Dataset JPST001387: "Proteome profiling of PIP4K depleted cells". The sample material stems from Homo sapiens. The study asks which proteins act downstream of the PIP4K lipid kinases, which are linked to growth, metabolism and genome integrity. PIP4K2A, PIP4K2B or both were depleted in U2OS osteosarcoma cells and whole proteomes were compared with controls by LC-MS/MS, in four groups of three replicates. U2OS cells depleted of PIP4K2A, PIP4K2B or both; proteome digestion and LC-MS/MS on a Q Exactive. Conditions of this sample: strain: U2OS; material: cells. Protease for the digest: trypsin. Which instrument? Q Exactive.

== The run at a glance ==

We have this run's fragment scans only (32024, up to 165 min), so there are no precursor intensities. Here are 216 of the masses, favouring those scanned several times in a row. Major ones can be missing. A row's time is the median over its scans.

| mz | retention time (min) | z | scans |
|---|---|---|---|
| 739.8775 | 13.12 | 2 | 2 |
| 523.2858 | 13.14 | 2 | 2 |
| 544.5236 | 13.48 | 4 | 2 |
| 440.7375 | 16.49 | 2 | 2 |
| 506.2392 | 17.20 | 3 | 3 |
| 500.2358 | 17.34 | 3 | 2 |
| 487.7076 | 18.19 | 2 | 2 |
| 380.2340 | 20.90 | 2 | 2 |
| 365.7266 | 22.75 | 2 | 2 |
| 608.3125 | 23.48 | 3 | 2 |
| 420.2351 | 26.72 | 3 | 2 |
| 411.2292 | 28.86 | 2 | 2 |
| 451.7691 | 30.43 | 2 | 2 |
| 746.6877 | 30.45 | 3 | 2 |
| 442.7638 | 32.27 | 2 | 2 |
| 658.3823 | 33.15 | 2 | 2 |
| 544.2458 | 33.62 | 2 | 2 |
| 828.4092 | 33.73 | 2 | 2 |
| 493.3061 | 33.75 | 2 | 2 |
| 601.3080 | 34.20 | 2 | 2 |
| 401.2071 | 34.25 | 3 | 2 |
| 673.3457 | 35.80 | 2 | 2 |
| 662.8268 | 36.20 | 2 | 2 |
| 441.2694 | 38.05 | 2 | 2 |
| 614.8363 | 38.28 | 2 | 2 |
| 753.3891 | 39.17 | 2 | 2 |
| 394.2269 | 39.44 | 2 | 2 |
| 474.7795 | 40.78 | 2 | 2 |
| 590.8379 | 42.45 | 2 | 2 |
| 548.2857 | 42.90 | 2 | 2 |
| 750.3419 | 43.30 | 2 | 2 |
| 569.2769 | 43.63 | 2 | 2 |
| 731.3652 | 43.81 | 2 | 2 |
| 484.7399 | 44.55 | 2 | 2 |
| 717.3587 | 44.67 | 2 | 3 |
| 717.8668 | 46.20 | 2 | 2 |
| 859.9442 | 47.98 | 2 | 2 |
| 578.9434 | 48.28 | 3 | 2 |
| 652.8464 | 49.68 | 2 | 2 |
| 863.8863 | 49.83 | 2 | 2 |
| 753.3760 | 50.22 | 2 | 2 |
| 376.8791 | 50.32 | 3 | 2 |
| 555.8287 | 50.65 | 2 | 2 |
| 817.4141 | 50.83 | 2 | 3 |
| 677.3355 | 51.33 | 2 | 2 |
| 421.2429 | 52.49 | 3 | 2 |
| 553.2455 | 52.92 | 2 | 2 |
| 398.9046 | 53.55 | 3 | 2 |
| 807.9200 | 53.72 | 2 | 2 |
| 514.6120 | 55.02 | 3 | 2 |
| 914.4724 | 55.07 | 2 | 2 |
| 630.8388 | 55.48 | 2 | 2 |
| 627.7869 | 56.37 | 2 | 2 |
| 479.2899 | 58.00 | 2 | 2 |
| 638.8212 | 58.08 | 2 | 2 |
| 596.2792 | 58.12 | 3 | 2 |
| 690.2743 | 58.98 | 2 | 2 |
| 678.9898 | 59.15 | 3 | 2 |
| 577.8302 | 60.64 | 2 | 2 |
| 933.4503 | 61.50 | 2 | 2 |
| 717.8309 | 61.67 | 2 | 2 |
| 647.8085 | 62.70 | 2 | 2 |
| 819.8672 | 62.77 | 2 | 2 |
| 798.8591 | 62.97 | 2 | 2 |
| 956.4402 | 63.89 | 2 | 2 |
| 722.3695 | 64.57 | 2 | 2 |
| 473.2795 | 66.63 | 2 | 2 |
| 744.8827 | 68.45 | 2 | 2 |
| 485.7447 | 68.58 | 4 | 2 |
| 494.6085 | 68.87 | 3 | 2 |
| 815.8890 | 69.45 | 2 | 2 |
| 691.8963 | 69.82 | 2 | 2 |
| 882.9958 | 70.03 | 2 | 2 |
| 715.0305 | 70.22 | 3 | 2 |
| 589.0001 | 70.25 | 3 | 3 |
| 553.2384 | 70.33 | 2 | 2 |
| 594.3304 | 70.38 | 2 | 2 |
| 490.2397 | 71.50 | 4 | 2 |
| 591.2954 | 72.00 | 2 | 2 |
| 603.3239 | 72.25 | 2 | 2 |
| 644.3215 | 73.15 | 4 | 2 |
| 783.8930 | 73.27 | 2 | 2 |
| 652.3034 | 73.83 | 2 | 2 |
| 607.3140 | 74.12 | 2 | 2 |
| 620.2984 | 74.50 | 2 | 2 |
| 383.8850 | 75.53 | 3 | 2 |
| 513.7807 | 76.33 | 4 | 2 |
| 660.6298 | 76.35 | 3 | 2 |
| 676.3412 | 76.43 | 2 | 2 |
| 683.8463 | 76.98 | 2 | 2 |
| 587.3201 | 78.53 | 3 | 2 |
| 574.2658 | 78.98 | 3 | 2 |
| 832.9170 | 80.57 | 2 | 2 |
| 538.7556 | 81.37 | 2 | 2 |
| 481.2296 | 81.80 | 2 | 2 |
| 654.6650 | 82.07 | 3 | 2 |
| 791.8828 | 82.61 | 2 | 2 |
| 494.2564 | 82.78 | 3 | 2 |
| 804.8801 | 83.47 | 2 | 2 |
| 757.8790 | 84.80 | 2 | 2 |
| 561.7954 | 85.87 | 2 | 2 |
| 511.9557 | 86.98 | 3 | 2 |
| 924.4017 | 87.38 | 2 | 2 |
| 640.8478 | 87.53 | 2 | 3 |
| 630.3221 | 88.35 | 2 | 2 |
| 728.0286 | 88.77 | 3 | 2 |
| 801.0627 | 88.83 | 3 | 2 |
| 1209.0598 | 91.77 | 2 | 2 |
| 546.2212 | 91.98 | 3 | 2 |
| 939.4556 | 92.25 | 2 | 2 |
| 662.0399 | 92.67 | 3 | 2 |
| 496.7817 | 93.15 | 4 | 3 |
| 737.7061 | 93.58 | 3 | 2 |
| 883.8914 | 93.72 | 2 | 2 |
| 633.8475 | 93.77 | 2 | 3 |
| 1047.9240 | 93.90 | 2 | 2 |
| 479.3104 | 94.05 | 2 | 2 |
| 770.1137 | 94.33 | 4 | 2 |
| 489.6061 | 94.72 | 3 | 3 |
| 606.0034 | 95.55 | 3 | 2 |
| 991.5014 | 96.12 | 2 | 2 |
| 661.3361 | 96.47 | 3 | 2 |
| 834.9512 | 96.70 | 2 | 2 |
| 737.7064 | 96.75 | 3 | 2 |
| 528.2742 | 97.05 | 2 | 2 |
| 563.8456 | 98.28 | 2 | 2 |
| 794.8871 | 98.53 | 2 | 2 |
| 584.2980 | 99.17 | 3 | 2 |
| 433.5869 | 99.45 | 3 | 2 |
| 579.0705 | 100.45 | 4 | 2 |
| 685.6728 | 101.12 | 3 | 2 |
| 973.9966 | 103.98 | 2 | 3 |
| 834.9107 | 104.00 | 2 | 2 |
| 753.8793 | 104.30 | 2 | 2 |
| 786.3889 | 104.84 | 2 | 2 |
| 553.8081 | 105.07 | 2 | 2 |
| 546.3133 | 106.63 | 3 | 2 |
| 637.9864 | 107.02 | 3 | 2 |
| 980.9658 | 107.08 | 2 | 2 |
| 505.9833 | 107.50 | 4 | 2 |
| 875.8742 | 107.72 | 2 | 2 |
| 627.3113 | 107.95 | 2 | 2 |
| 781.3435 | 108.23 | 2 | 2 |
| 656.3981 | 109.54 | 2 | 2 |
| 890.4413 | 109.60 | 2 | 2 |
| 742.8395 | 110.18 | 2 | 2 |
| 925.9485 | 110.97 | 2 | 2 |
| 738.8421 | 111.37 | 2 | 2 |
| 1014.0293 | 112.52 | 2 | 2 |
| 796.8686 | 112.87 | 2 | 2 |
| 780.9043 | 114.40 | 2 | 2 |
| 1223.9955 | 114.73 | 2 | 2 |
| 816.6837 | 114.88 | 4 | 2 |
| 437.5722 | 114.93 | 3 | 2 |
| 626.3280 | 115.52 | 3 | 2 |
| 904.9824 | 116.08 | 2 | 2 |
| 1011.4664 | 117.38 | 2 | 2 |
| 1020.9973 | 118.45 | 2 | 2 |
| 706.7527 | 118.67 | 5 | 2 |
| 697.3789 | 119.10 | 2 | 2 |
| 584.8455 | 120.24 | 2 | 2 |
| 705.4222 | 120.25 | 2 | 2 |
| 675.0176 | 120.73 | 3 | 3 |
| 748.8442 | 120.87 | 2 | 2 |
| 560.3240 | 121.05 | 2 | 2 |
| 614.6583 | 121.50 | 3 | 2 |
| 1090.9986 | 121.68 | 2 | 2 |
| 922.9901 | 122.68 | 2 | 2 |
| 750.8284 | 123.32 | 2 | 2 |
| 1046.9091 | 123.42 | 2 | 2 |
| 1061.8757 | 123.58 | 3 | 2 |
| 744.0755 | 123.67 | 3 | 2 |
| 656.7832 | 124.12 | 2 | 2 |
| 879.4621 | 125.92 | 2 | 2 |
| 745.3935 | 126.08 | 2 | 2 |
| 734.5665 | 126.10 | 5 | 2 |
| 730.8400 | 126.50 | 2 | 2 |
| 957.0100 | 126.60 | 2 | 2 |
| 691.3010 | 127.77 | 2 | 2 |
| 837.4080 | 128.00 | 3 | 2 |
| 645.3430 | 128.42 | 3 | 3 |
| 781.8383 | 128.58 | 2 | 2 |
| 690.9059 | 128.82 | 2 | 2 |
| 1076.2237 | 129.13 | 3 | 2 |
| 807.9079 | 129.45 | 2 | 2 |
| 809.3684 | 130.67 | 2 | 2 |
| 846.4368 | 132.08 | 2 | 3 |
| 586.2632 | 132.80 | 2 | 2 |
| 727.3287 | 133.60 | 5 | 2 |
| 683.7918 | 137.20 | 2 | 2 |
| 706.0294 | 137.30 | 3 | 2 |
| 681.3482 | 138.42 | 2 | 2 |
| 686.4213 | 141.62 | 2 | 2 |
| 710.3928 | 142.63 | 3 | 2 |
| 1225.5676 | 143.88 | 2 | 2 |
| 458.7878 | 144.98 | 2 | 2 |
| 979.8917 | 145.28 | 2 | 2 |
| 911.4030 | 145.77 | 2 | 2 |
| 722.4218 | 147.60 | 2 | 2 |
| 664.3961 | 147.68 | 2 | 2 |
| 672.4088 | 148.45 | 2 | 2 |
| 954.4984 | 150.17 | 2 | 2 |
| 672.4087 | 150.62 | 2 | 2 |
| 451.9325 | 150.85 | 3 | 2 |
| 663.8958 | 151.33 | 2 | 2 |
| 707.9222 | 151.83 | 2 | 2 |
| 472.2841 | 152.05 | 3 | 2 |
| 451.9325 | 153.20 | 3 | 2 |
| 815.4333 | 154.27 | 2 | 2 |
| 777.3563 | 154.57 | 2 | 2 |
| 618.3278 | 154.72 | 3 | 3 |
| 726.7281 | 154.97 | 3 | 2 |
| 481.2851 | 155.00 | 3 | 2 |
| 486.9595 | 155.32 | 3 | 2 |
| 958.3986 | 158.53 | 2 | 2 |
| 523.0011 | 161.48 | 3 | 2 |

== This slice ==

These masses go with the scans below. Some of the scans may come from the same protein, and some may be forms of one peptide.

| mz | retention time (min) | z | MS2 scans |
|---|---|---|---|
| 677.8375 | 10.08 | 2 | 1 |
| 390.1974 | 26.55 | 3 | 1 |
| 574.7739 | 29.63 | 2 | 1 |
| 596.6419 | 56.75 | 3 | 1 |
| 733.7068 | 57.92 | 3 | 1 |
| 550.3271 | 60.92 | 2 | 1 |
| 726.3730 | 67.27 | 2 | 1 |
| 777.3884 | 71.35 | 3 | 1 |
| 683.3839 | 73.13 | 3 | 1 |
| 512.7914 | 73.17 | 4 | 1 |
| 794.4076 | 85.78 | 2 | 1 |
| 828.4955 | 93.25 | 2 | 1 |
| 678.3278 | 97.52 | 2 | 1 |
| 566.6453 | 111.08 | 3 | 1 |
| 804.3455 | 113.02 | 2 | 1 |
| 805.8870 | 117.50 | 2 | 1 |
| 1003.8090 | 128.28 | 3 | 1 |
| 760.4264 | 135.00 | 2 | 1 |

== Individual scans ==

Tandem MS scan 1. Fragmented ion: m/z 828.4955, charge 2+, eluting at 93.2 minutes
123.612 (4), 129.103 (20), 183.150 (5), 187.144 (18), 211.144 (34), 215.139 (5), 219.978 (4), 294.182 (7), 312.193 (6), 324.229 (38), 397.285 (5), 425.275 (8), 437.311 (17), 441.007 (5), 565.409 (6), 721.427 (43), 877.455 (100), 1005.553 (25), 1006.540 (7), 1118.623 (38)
Likeliest peptide: LTPLILKPFGNSISR (prob. 90%)
Matched peaks: 877.455 y_8+ | 721.427 y_13++ | 324.229 internal-PLI | 1118.623 y_10+ | 211.144 internal-PL | 1005.553 y_9+ | 187.144 a_2+ | 437.311 internal-PLIL | 425.275 b_4+ | 294.182 b_3-H2O+ | 312.193 b_3+ | 565.409 internal-PLILK | 215.139 b_2+ | 183.150 internal-PL-CO

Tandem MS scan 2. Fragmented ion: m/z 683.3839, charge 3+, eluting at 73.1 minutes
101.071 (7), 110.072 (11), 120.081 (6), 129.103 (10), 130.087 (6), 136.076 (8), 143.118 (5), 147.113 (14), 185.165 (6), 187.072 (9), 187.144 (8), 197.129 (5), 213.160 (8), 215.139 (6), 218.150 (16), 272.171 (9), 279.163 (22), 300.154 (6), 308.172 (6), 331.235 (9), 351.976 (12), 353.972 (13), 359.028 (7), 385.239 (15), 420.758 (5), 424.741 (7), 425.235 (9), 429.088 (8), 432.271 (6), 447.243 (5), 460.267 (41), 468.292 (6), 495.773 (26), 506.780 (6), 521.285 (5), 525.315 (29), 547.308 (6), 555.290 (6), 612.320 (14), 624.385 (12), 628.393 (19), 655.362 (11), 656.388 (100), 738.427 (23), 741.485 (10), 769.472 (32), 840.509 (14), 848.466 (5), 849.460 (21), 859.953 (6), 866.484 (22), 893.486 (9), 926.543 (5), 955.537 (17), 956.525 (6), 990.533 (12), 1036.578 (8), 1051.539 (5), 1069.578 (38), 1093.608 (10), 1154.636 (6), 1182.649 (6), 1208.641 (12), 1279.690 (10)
Likeliest peptide: RFGVPVIADGGIQNVGHIAK (prob. 99%)
Matched peaks: 656.388 b_6+ | 460.267 b_4+ | 1069.578 b_11+ | 769.472 b_7+ | 525.315 y_5+ | 738.427 y_7+ | 866.484 y_8+ | 279.163 b_5++ | 849.460 y_8-NH3+ | 628.393 a_6+ | 955.537 b_9+ | 218.150 y_2+ | 385.239 b_7++ | 840.509 b_8+ | 147.113 y_1+ | 624.385 y_6+ | 1208.641 y_12+ | 110.072 imm H | 1093.608 y_11+ | 1279.690 y_13+ | 129.103 y_1-H2O+ | 331.235 y_3+ | 187.072 internal-AD | 425.235 y_8-NH3++ | 213.160 internal-VI | 1036.578 y_10+ | 101.071 imm Q | 308.172 internal-GHI | 120.081 imm F | 468.292 y_4+ | 506.780 b_10++ | 130.087 y_1-NH3+ | 432.271 a_4+ | 547.308 y_11++ | 300.154 internal-IAD | 185.165 internal-VI-CO | 1182.649 b_12+ | 420.758 b_8++ | 197.129 internal-VP

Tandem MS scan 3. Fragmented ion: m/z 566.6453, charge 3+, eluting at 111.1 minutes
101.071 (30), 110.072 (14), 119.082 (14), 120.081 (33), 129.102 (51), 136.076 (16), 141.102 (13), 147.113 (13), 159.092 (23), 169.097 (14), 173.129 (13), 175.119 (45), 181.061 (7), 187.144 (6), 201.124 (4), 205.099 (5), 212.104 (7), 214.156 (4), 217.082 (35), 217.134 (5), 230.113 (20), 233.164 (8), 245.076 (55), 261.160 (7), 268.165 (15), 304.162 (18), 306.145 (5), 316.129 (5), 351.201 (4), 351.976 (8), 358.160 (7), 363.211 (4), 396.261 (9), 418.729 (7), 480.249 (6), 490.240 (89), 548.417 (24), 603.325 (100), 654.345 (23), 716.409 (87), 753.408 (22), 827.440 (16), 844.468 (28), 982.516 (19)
Likeliest peptide: DELKPAVTQLLWER (prob. 99%)
Matched peaks: 603.325 y_4+ | 490.240 y_3+ | 716.409 y_5+ | 245.076 b_2+ | 175.119 y_1+ | 217.082 a_2+ | 101.071 imm Q | 844.468 y_6+ | 654.345 b_6+ | 159.092 imm W | 753.408 b_7+ | 230.113 internal-TQ | 982.516 b_9+ | 304.162 y_2+ | 827.440 y_6-NH3+ | 268.165 internal-PAV | 169.097 internal-PA | 141.102 internal-PA-CO | 173.129 internal-VT-CO | 396.261 internal-KPAV | 212.104 internal-TQ-H2O | 358.160 b_3+ | 418.729 b_8-H2O++ | 316.129 internal-WE | 201.124 internal-VT

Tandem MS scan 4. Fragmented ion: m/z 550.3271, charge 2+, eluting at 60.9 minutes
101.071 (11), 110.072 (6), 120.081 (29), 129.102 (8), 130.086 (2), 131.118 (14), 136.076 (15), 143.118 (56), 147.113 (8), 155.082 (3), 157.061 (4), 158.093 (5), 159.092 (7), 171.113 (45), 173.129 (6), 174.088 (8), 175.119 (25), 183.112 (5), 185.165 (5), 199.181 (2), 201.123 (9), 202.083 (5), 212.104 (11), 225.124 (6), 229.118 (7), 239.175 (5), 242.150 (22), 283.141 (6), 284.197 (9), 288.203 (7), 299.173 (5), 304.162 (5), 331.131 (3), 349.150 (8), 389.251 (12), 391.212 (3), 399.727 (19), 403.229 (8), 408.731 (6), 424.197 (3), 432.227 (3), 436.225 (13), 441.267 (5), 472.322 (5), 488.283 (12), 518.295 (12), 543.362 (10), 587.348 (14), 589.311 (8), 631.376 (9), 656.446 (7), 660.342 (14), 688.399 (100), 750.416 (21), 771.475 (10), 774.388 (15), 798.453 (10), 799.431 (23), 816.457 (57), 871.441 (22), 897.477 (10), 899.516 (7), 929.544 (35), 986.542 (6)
Likeliest peptide: AVIQGLETLR (prob. 99%)
Matched peaks: 688.399 y_6+ | 816.457 y_7+ | 143.118 a_2+ | 171.113 b_2+ | 929.544 y_8+ | 175.119 y_1+ | 799.431 y_7-NH3+ | 242.150 internal-IQ | 399.727 y_7-H2O++ | 518.295 y_4+ | 389.251 y_3+ | 101.071 imm Q | 798.453 y_7-H2O+ | 631.376 y_5+ | 284.197 b_3+ | 288.203 y_2+ | 408.731 y_7++ | 299.173 internal-IQG | 158.093 y_1-NH3+

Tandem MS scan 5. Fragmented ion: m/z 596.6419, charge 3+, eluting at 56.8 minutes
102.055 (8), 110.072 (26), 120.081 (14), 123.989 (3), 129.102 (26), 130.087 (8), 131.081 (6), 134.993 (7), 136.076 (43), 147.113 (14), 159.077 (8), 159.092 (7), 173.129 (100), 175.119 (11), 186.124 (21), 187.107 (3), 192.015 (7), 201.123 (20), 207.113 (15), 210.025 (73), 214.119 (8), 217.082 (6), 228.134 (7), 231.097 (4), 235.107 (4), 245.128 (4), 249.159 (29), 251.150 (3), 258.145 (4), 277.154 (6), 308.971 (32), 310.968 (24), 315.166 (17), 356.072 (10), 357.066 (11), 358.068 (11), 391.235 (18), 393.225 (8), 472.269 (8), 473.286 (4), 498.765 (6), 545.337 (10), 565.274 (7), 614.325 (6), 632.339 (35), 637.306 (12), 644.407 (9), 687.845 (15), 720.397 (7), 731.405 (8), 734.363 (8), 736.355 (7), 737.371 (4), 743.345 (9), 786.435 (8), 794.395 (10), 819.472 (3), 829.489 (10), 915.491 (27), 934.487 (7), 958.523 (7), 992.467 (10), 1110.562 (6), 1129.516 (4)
Likeliest peptide: SLNVTYGGHQVPGSPFK (prob. 99%)
Matched peaks: 173.129 a_2+ | 136.076 imm Y | 632.339 y_6+ | 110.072 imm H | 129.102 y_1-H2O+ | 186.124 internal-NV-CO | 201.123 b_2+ | 391.235 y_3+ | 315.166 b_3+ | 687.845 y_13++ | 147.113 y_1+ | 120.081 imm F | 794.395 y_15++ | 214.119 internal-NV | 130.087 y_1-NH3+ | 731.405 y_7+ | 228.134 internal-LN | 498.765 y_9++ | 277.154 y_2-NH3+ | 614.325 y_6-H2O+ | 1110.562 y_11+ | 737.371 y_14++ | 245.128 internal-PF

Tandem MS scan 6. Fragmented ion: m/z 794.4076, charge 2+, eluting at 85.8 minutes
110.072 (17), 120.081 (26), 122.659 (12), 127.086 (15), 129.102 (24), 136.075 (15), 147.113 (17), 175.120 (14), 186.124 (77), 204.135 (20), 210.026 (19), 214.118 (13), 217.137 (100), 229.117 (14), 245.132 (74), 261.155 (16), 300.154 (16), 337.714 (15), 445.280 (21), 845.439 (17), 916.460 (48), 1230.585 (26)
Likeliest peptide: MLIDAQAEAAEQLGK (prob. 99%)
Matched peaks: 217.137 a_2+ | 186.124 y_2-H2O+ | 245.132 b_2+ | 1230.585 y_12+ | 129.102 y_1-H2O+ | 445.280 y_4+ | 204.135 y_2+ | 147.113 y_1+ | 845.439 y_8+ | 300.154 internal-IDA | 229.117 internal-ID

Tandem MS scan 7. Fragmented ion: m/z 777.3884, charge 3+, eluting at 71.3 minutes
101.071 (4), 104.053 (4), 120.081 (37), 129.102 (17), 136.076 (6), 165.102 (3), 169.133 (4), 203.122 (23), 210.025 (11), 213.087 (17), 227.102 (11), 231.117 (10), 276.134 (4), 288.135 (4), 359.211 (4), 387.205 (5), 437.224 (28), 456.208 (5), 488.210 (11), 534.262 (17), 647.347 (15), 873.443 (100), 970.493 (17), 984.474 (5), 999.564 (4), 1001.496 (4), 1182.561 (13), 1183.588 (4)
Likeliest peptide: MVGVKPVGSDPDFQPELSGAGSR (prob. 90%)
Matched peaks: 873.443 y_9+ | 120.081 imm F | 437.224 y_9++ | 203.122 a_2+ | 970.493 b_10+ | 534.262 y_6+ | 213.087 internal-DP | 647.347 y_7+ | 1182.561 b_12+ | 227.102 internal-PE | 488.210 internal-PDFQ | 231.117 b_2+ | 387.205 b_4+ | 984.474 y_10-NH3+ | 456.208 internal-PVGSD | 359.211 a_4+ | 101.071 imm Q | 1001.496 y_10+ | 288.135 b_3+ | 104.053 imm M | 276.134 internal-FQ

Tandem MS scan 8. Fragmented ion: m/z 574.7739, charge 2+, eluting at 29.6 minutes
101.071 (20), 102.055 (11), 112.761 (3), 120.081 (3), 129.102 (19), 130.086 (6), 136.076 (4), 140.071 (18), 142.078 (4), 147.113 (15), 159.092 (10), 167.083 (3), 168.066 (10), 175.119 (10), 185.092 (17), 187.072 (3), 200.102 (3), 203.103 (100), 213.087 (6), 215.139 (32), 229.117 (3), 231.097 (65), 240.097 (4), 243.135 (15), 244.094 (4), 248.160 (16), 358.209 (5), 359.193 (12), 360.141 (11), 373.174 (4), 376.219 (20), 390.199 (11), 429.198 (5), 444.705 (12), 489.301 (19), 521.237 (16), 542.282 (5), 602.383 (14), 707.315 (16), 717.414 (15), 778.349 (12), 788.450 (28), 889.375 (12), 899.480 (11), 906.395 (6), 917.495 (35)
Likeliest peptide: LEQAWMNEK (prob. 99%)
Matched peaks: 215.139 a_2+ | 101.071 imm Q | 129.102 y_1-H2O+ | 707.315 y_5+ | 521.237 y_4+ | 243.135 b_2+ | 147.113 y_1+ | 889.375 y_7-NH3+ | 444.705 y_7-H2O++ | 778.349 y_6+ | 102.055 imm E | 390.199 y_3+ | 159.092 imm W | 130.086 y_1-NH3+ | 373.174 y_3-NH3+

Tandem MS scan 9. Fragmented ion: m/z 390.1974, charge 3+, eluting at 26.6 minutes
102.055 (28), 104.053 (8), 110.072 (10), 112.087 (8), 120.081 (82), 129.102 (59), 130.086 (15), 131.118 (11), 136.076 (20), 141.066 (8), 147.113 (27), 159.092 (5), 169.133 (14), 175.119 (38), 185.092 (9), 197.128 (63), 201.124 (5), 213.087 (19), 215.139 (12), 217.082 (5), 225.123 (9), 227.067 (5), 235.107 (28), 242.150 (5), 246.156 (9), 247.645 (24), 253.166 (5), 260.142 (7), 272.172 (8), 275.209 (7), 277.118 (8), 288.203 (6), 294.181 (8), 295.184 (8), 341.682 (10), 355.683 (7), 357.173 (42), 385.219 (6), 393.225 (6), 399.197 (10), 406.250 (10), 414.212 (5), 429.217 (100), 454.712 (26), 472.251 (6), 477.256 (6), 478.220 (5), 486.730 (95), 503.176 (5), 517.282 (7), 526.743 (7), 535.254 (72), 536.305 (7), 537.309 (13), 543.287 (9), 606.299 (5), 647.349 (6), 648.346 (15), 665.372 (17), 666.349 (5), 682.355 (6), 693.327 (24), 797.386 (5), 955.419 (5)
Likeliest peptide: VPDFSEYRR (prob. 99%)
Matched peaks: 429.217 y_6++ | 486.730 y_7++ | 120.081 imm F | 535.254 y_8++ | 197.128 b_2+ | 357.173 y_8+++ | 175.119 y_1+ | 235.107 internal-FS | 102.055 imm E | 693.327 y_5-NH3+ | 247.645 y_3++ | 136.076 imm Y | 213.087 internal-PD | 169.133 a_2+ | 185.092 internal-PD-CO | 112.087 imm R-NH3 | 355.683 y_5++ | 526.743 y_8-NH3++ | 477.256 y_3-NH3+ | 955.419 y_7-NH3+ | 478.220 y_7-NH3++ | 217.082 internal-SE | 606.299 y_4-NH3+

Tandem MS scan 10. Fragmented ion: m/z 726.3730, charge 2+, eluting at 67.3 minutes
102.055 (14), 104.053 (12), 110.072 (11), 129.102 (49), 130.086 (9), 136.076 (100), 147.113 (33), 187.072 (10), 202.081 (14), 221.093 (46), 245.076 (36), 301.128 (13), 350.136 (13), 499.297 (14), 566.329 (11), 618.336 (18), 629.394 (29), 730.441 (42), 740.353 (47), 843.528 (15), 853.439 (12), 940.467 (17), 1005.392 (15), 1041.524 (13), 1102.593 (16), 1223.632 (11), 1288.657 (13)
Likeliest peptide: YGEGDSLTLQQLK (prob. 99%)
Matched peaks: 136.076 imm Y | 129.102 y_1-H2O+ | 221.093 b_2+ | 730.441 y_6+ | 147.113 y_1+ | 629.394 y_5+ | 1102.593 y_10+ | 843.528 y_7+ | 102.055 imm E | 499.297 y_4-NH3+ | 1288.657 y_12+ | 350.136 b_3+ | 187.072 internal-GE | 130.086 y_1-NH3+

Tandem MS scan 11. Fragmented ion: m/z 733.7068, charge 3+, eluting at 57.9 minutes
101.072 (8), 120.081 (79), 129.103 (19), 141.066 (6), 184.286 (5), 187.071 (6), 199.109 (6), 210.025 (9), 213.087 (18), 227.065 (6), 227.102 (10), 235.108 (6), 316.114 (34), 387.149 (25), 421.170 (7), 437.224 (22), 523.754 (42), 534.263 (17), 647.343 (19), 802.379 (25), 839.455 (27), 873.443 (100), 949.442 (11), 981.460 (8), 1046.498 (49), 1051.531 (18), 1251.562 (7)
Against scan 7, this peptide measures about 131.04 Da lighter. The peaks in common include that scan's y_6+, y_7+, y_9+ and y_9++. Moved by the same mass: scan 7's b_10+ to 839.455 (b_9+ here), b_12+ to 1051.531 (b_11+ here).
Likeliest peptide: VGVKPVGSDPDFQPELSGAGSR (prob. 60%)
Matched peaks: 873.443 y_9+ | 120.081 imm F | 839.455 b_9+ | 437.224 y_9++ | 647.343 y_7+ | 129.103 a_2+ | 1051.531 b_11+ | 213.087 internal-DP | 534.263 y_6+ | 227.102 internal-PE | 101.072 imm Q
Probably co-isolated: ADFSPFGNSQGPSR, charge 2, m/z 733.84; its peaks: 187.071 b_2+ | 421.170 b_4+ | 802.379 y_8+ | 949.442 y_9+ | 1046.498 y_10+

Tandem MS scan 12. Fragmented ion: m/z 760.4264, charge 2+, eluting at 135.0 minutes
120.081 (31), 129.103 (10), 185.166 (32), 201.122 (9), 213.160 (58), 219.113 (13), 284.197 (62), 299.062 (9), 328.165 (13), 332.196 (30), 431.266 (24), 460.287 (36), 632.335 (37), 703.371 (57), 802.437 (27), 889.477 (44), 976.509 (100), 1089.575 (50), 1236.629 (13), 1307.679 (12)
Likeliest peptide: VLAFLSSVAGDALTR (prob. 99%)
Matched peaks: 976.509 y_10+ | 284.197 b_3+ | 213.160 b_2+ | 703.371 y_7+ | 1089.575 y_11+ | 889.477 y_9+ | 632.335 y_6+ | 460.287 y_4+ | 185.166 a_2+ | 120.081 imm F | 332.196 internal-LAF | 802.437 y_8+ | 431.266 b_4+ | 219.113 internal-AF | 1307.679 y_13+ | 201.122 internal-LS

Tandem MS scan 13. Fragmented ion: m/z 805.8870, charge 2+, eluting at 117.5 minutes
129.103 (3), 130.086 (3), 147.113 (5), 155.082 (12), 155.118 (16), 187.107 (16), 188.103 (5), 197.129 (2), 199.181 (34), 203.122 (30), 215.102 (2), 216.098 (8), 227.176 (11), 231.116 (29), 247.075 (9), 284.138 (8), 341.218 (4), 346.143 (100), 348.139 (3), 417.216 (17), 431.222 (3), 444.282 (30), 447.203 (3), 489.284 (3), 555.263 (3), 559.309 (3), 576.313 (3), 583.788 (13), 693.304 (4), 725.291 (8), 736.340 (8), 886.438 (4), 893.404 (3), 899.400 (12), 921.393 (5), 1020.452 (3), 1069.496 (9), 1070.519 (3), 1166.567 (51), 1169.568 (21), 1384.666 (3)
Likeliest peptide: VMDVPGLYC[Carbamidomethyl]SGWVK (prob. 99%)
Matched peaks: 346.143 b_3+ | 1166.567 y_10+ | 203.122 a_2+ | 231.116 b_2+ | 187.107 internal-DV-CO | 583.788 y_10++ | 899.400 y_7+ | 155.082 internal-PG | 247.075 internal-MD | 1069.496 y_9+ | 736.340 y_6+ | 147.113 y_1+ | 576.313 y_5+ | 129.103 y_1-H2O+ | 489.284 y_4+ | 130.086 y_1-NH3+ | 215.102 internal-DV | 197.129 internal-VP

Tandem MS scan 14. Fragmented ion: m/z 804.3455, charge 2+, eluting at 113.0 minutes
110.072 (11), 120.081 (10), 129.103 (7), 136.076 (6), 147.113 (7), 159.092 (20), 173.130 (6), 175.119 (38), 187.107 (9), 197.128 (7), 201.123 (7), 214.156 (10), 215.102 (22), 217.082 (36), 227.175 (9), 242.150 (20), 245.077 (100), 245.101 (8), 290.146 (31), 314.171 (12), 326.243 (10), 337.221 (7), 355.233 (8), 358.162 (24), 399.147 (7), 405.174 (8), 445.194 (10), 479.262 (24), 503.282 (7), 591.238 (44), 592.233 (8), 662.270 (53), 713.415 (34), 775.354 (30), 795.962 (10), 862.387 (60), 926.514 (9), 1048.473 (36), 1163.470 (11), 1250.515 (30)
Likeliest peptide: DELSDWSLAGEDDR (prob. 99%)
Matched peaks: 245.077 b_2+ | 862.387 y_8+ | 662.270 y_6+ | 591.238 y_5+ | 175.119 y_1+ | 217.082 a_2+ | 1048.473 y_9+ | 290.146 y_2+ | 775.354 y_7+ | 358.162 b_3+ | 242.150 internal-LAG | 159.092 imm W | 445.194 b_4+ | 405.174 y_3+ | 201.123 internal-LS | 173.130 internal-LS-CO

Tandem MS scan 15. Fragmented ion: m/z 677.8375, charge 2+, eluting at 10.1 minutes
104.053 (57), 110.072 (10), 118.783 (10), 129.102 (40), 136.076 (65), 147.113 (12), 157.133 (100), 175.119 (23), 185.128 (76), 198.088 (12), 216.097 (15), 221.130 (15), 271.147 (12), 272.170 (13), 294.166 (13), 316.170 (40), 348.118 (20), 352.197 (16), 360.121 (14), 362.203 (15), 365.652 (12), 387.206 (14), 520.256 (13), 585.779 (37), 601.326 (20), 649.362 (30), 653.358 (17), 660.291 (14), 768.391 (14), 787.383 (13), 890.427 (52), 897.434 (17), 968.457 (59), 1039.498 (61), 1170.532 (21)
Likeliest peptide: ALMAAEDKYSQK (prob. 99%)
Matched peaks: 157.133 a_2+ | 185.128 b_2+ | 136.076 imm Y | 1039.498 y_9+ | 968.457 y_8+ | 104.053 imm M | 316.170 b_3+ | 129.102 y_1-H2O+ | 585.779 y_10++ | 1170.532 y_10+ | 653.358 y_5+ | 897.434 y_7+ | 362.203 y_3+ | 216.097 internal-SQ | 387.206 b_4+ | 768.391 y_6+ | 520.256 y_9++ | 198.088 internal-SQ-H2O | 147.113 y_1+

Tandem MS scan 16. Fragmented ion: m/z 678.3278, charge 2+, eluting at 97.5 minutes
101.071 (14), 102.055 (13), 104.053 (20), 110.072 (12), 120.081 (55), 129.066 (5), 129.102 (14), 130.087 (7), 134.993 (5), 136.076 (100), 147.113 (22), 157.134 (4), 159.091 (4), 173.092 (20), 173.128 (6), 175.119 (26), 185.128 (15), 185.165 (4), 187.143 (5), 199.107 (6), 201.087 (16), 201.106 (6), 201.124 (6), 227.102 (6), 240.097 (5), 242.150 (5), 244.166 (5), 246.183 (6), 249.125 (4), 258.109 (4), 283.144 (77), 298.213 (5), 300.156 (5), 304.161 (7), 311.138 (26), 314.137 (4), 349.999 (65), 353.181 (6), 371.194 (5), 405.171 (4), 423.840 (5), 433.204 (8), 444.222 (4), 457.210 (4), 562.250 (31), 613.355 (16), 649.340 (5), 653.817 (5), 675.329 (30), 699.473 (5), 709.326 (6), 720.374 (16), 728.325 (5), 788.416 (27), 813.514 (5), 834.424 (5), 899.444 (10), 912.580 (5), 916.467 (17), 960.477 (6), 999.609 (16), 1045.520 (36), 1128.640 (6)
Likeliest peptide: YFEQLLEEER (prob. 99%)
Matched peaks: 136.076 imm Y | 283.144 a_2+ | 120.081 imm F | 1045.520 y_8+ | 562.250 y_4+ | 675.329 y_5+ | 788.416 y_6+ | 175.119 y_1+ | 311.138 b_2+ | 916.467 y_7+ | 101.071 imm Q | 102.055 imm E | 899.444 y_7-NH3+ | 433.204 y_3+ | 304.161 y_2+ | 353.181 internal-EQL-H2O | 240.097 internal-EQ-H2O | 242.150 internal-QL | 371.194 internal-EQL | 258.109 internal-EQ

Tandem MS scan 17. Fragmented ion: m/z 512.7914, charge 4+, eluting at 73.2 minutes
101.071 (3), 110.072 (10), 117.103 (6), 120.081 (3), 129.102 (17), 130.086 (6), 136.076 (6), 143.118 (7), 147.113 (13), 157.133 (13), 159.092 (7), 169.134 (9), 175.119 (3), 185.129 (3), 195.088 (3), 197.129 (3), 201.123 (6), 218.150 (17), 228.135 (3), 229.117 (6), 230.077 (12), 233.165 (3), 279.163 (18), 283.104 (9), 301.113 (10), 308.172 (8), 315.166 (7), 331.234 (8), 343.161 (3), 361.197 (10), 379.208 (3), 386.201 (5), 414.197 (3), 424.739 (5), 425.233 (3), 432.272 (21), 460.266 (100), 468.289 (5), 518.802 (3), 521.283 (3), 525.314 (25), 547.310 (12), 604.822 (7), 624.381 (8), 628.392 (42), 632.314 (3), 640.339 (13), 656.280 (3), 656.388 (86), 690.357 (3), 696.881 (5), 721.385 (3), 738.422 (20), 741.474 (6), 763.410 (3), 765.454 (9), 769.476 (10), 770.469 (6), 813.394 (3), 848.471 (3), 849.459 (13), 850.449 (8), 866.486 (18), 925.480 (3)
The same neutral mass as scan 2, at another charge and at about the same time. Shared peaks include scan 2's y_2+, y_3+, y_4+, y_5+, y_6+, y_7+, y_8+ and y_11++.
Likeliest peptide: RFGVPVIADGGIQNVGHIAK (prob. 99%)
Matched peaks: 460.266 b_4+ | 656.388 b_6+ | 628.392 a_6+ | 525.314 y_5+ | 432.272 a_4+ | 738.422 y_7+ | 279.163 b_5++ | 866.486 y_8+ | 129.102 y_1-H2O+ | 218.150 y_2+ | 640.339 y_13++ | 147.113 y_1+ | 849.459 y_8-NH3+ | 157.133 internal-IA-CO | 230.077 internal-DGG | 547.310 y_11++ | 769.476 b_7+ | 301.113 internal-ADGG | 361.197 b_3+ | 110.072 imm H | 169.134 internal-VP-CO | 624.381 y_6+ | 331.234 y_3+ | 850.449 b_17-H2O++ | 308.172 internal-GHI | 604.822 y_12++ | 130.086 y_1-NH3+ | 741.474 a_7+ | 201.123 y_2-NH3+ | 696.881 y_14++ | 468.289 y_4+ | 228.135 internal-GGI | 185.129 internal-IA | 379.208 internal-GHIA | 343.161 internal-DGGI | 120.081 imm F | 197.129 internal-VP | 101.071 imm Q | 195.088 internal-GH | 518.802 y_10++ | 425.233 y_8-NH3++

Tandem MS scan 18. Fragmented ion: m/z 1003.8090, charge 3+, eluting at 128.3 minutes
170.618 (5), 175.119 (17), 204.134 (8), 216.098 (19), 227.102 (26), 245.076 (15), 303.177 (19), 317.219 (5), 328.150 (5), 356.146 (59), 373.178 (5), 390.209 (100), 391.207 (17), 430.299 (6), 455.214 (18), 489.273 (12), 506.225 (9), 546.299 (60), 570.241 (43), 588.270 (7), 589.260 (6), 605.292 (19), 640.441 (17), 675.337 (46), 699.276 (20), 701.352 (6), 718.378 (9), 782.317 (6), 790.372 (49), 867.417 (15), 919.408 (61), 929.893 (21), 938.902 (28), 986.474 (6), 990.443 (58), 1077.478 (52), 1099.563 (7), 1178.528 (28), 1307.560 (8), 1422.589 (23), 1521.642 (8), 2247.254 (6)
Likeliest peptide: unassigned

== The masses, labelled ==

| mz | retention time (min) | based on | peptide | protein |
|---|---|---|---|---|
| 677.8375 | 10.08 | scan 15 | ALMAAEDKYSQK | TPM1 (or a close relative) |
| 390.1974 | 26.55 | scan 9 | VPDFSEYRR | UQCRFS1 (or a close relative) |
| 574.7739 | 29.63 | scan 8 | LEQAWMNEK | GINS4 |
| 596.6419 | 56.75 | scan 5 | SLNVTYGGHQVPGSPFK | FLNA |
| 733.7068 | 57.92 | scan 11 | VGVKPVGSDPDFQPELSGAGSR (uncertain) | TXNL1, if the peptide is right |
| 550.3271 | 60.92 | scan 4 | AVIQGLETLR | KLC2 |
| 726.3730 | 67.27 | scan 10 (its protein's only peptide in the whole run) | YGEGDSLTLQQLK | SLC39A14 (rests on one peptide) |
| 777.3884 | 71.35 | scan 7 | MVGVKPVGSDPDFQPELSGAGSR | TXNL1 |
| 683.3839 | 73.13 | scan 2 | RFGVPVIADGGIQNVGHIAK | IMPDH2 |
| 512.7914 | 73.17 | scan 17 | RFGVPVIADGGIQNVGHIAK | IMPDH2 |
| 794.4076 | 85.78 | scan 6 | MLIDAQAEAAEQLGK | RAP1GDS1 |
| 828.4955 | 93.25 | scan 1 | LTPLILKPFGNSISR | LBR |
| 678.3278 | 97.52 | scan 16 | YFEQLLEEER | P4HA2 |
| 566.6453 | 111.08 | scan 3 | DELKPAVTQLLWER | NCAPD2 |
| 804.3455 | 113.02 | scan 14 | DELSDWSLAGEDDR | FXR1 |
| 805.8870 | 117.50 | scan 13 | VMDVPGLYC[Carbamidomethyl]SGWVK | FDXR |
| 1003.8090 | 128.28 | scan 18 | unknown | - |
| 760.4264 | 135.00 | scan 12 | VLAFLSSVAGDALTR | GCN1 |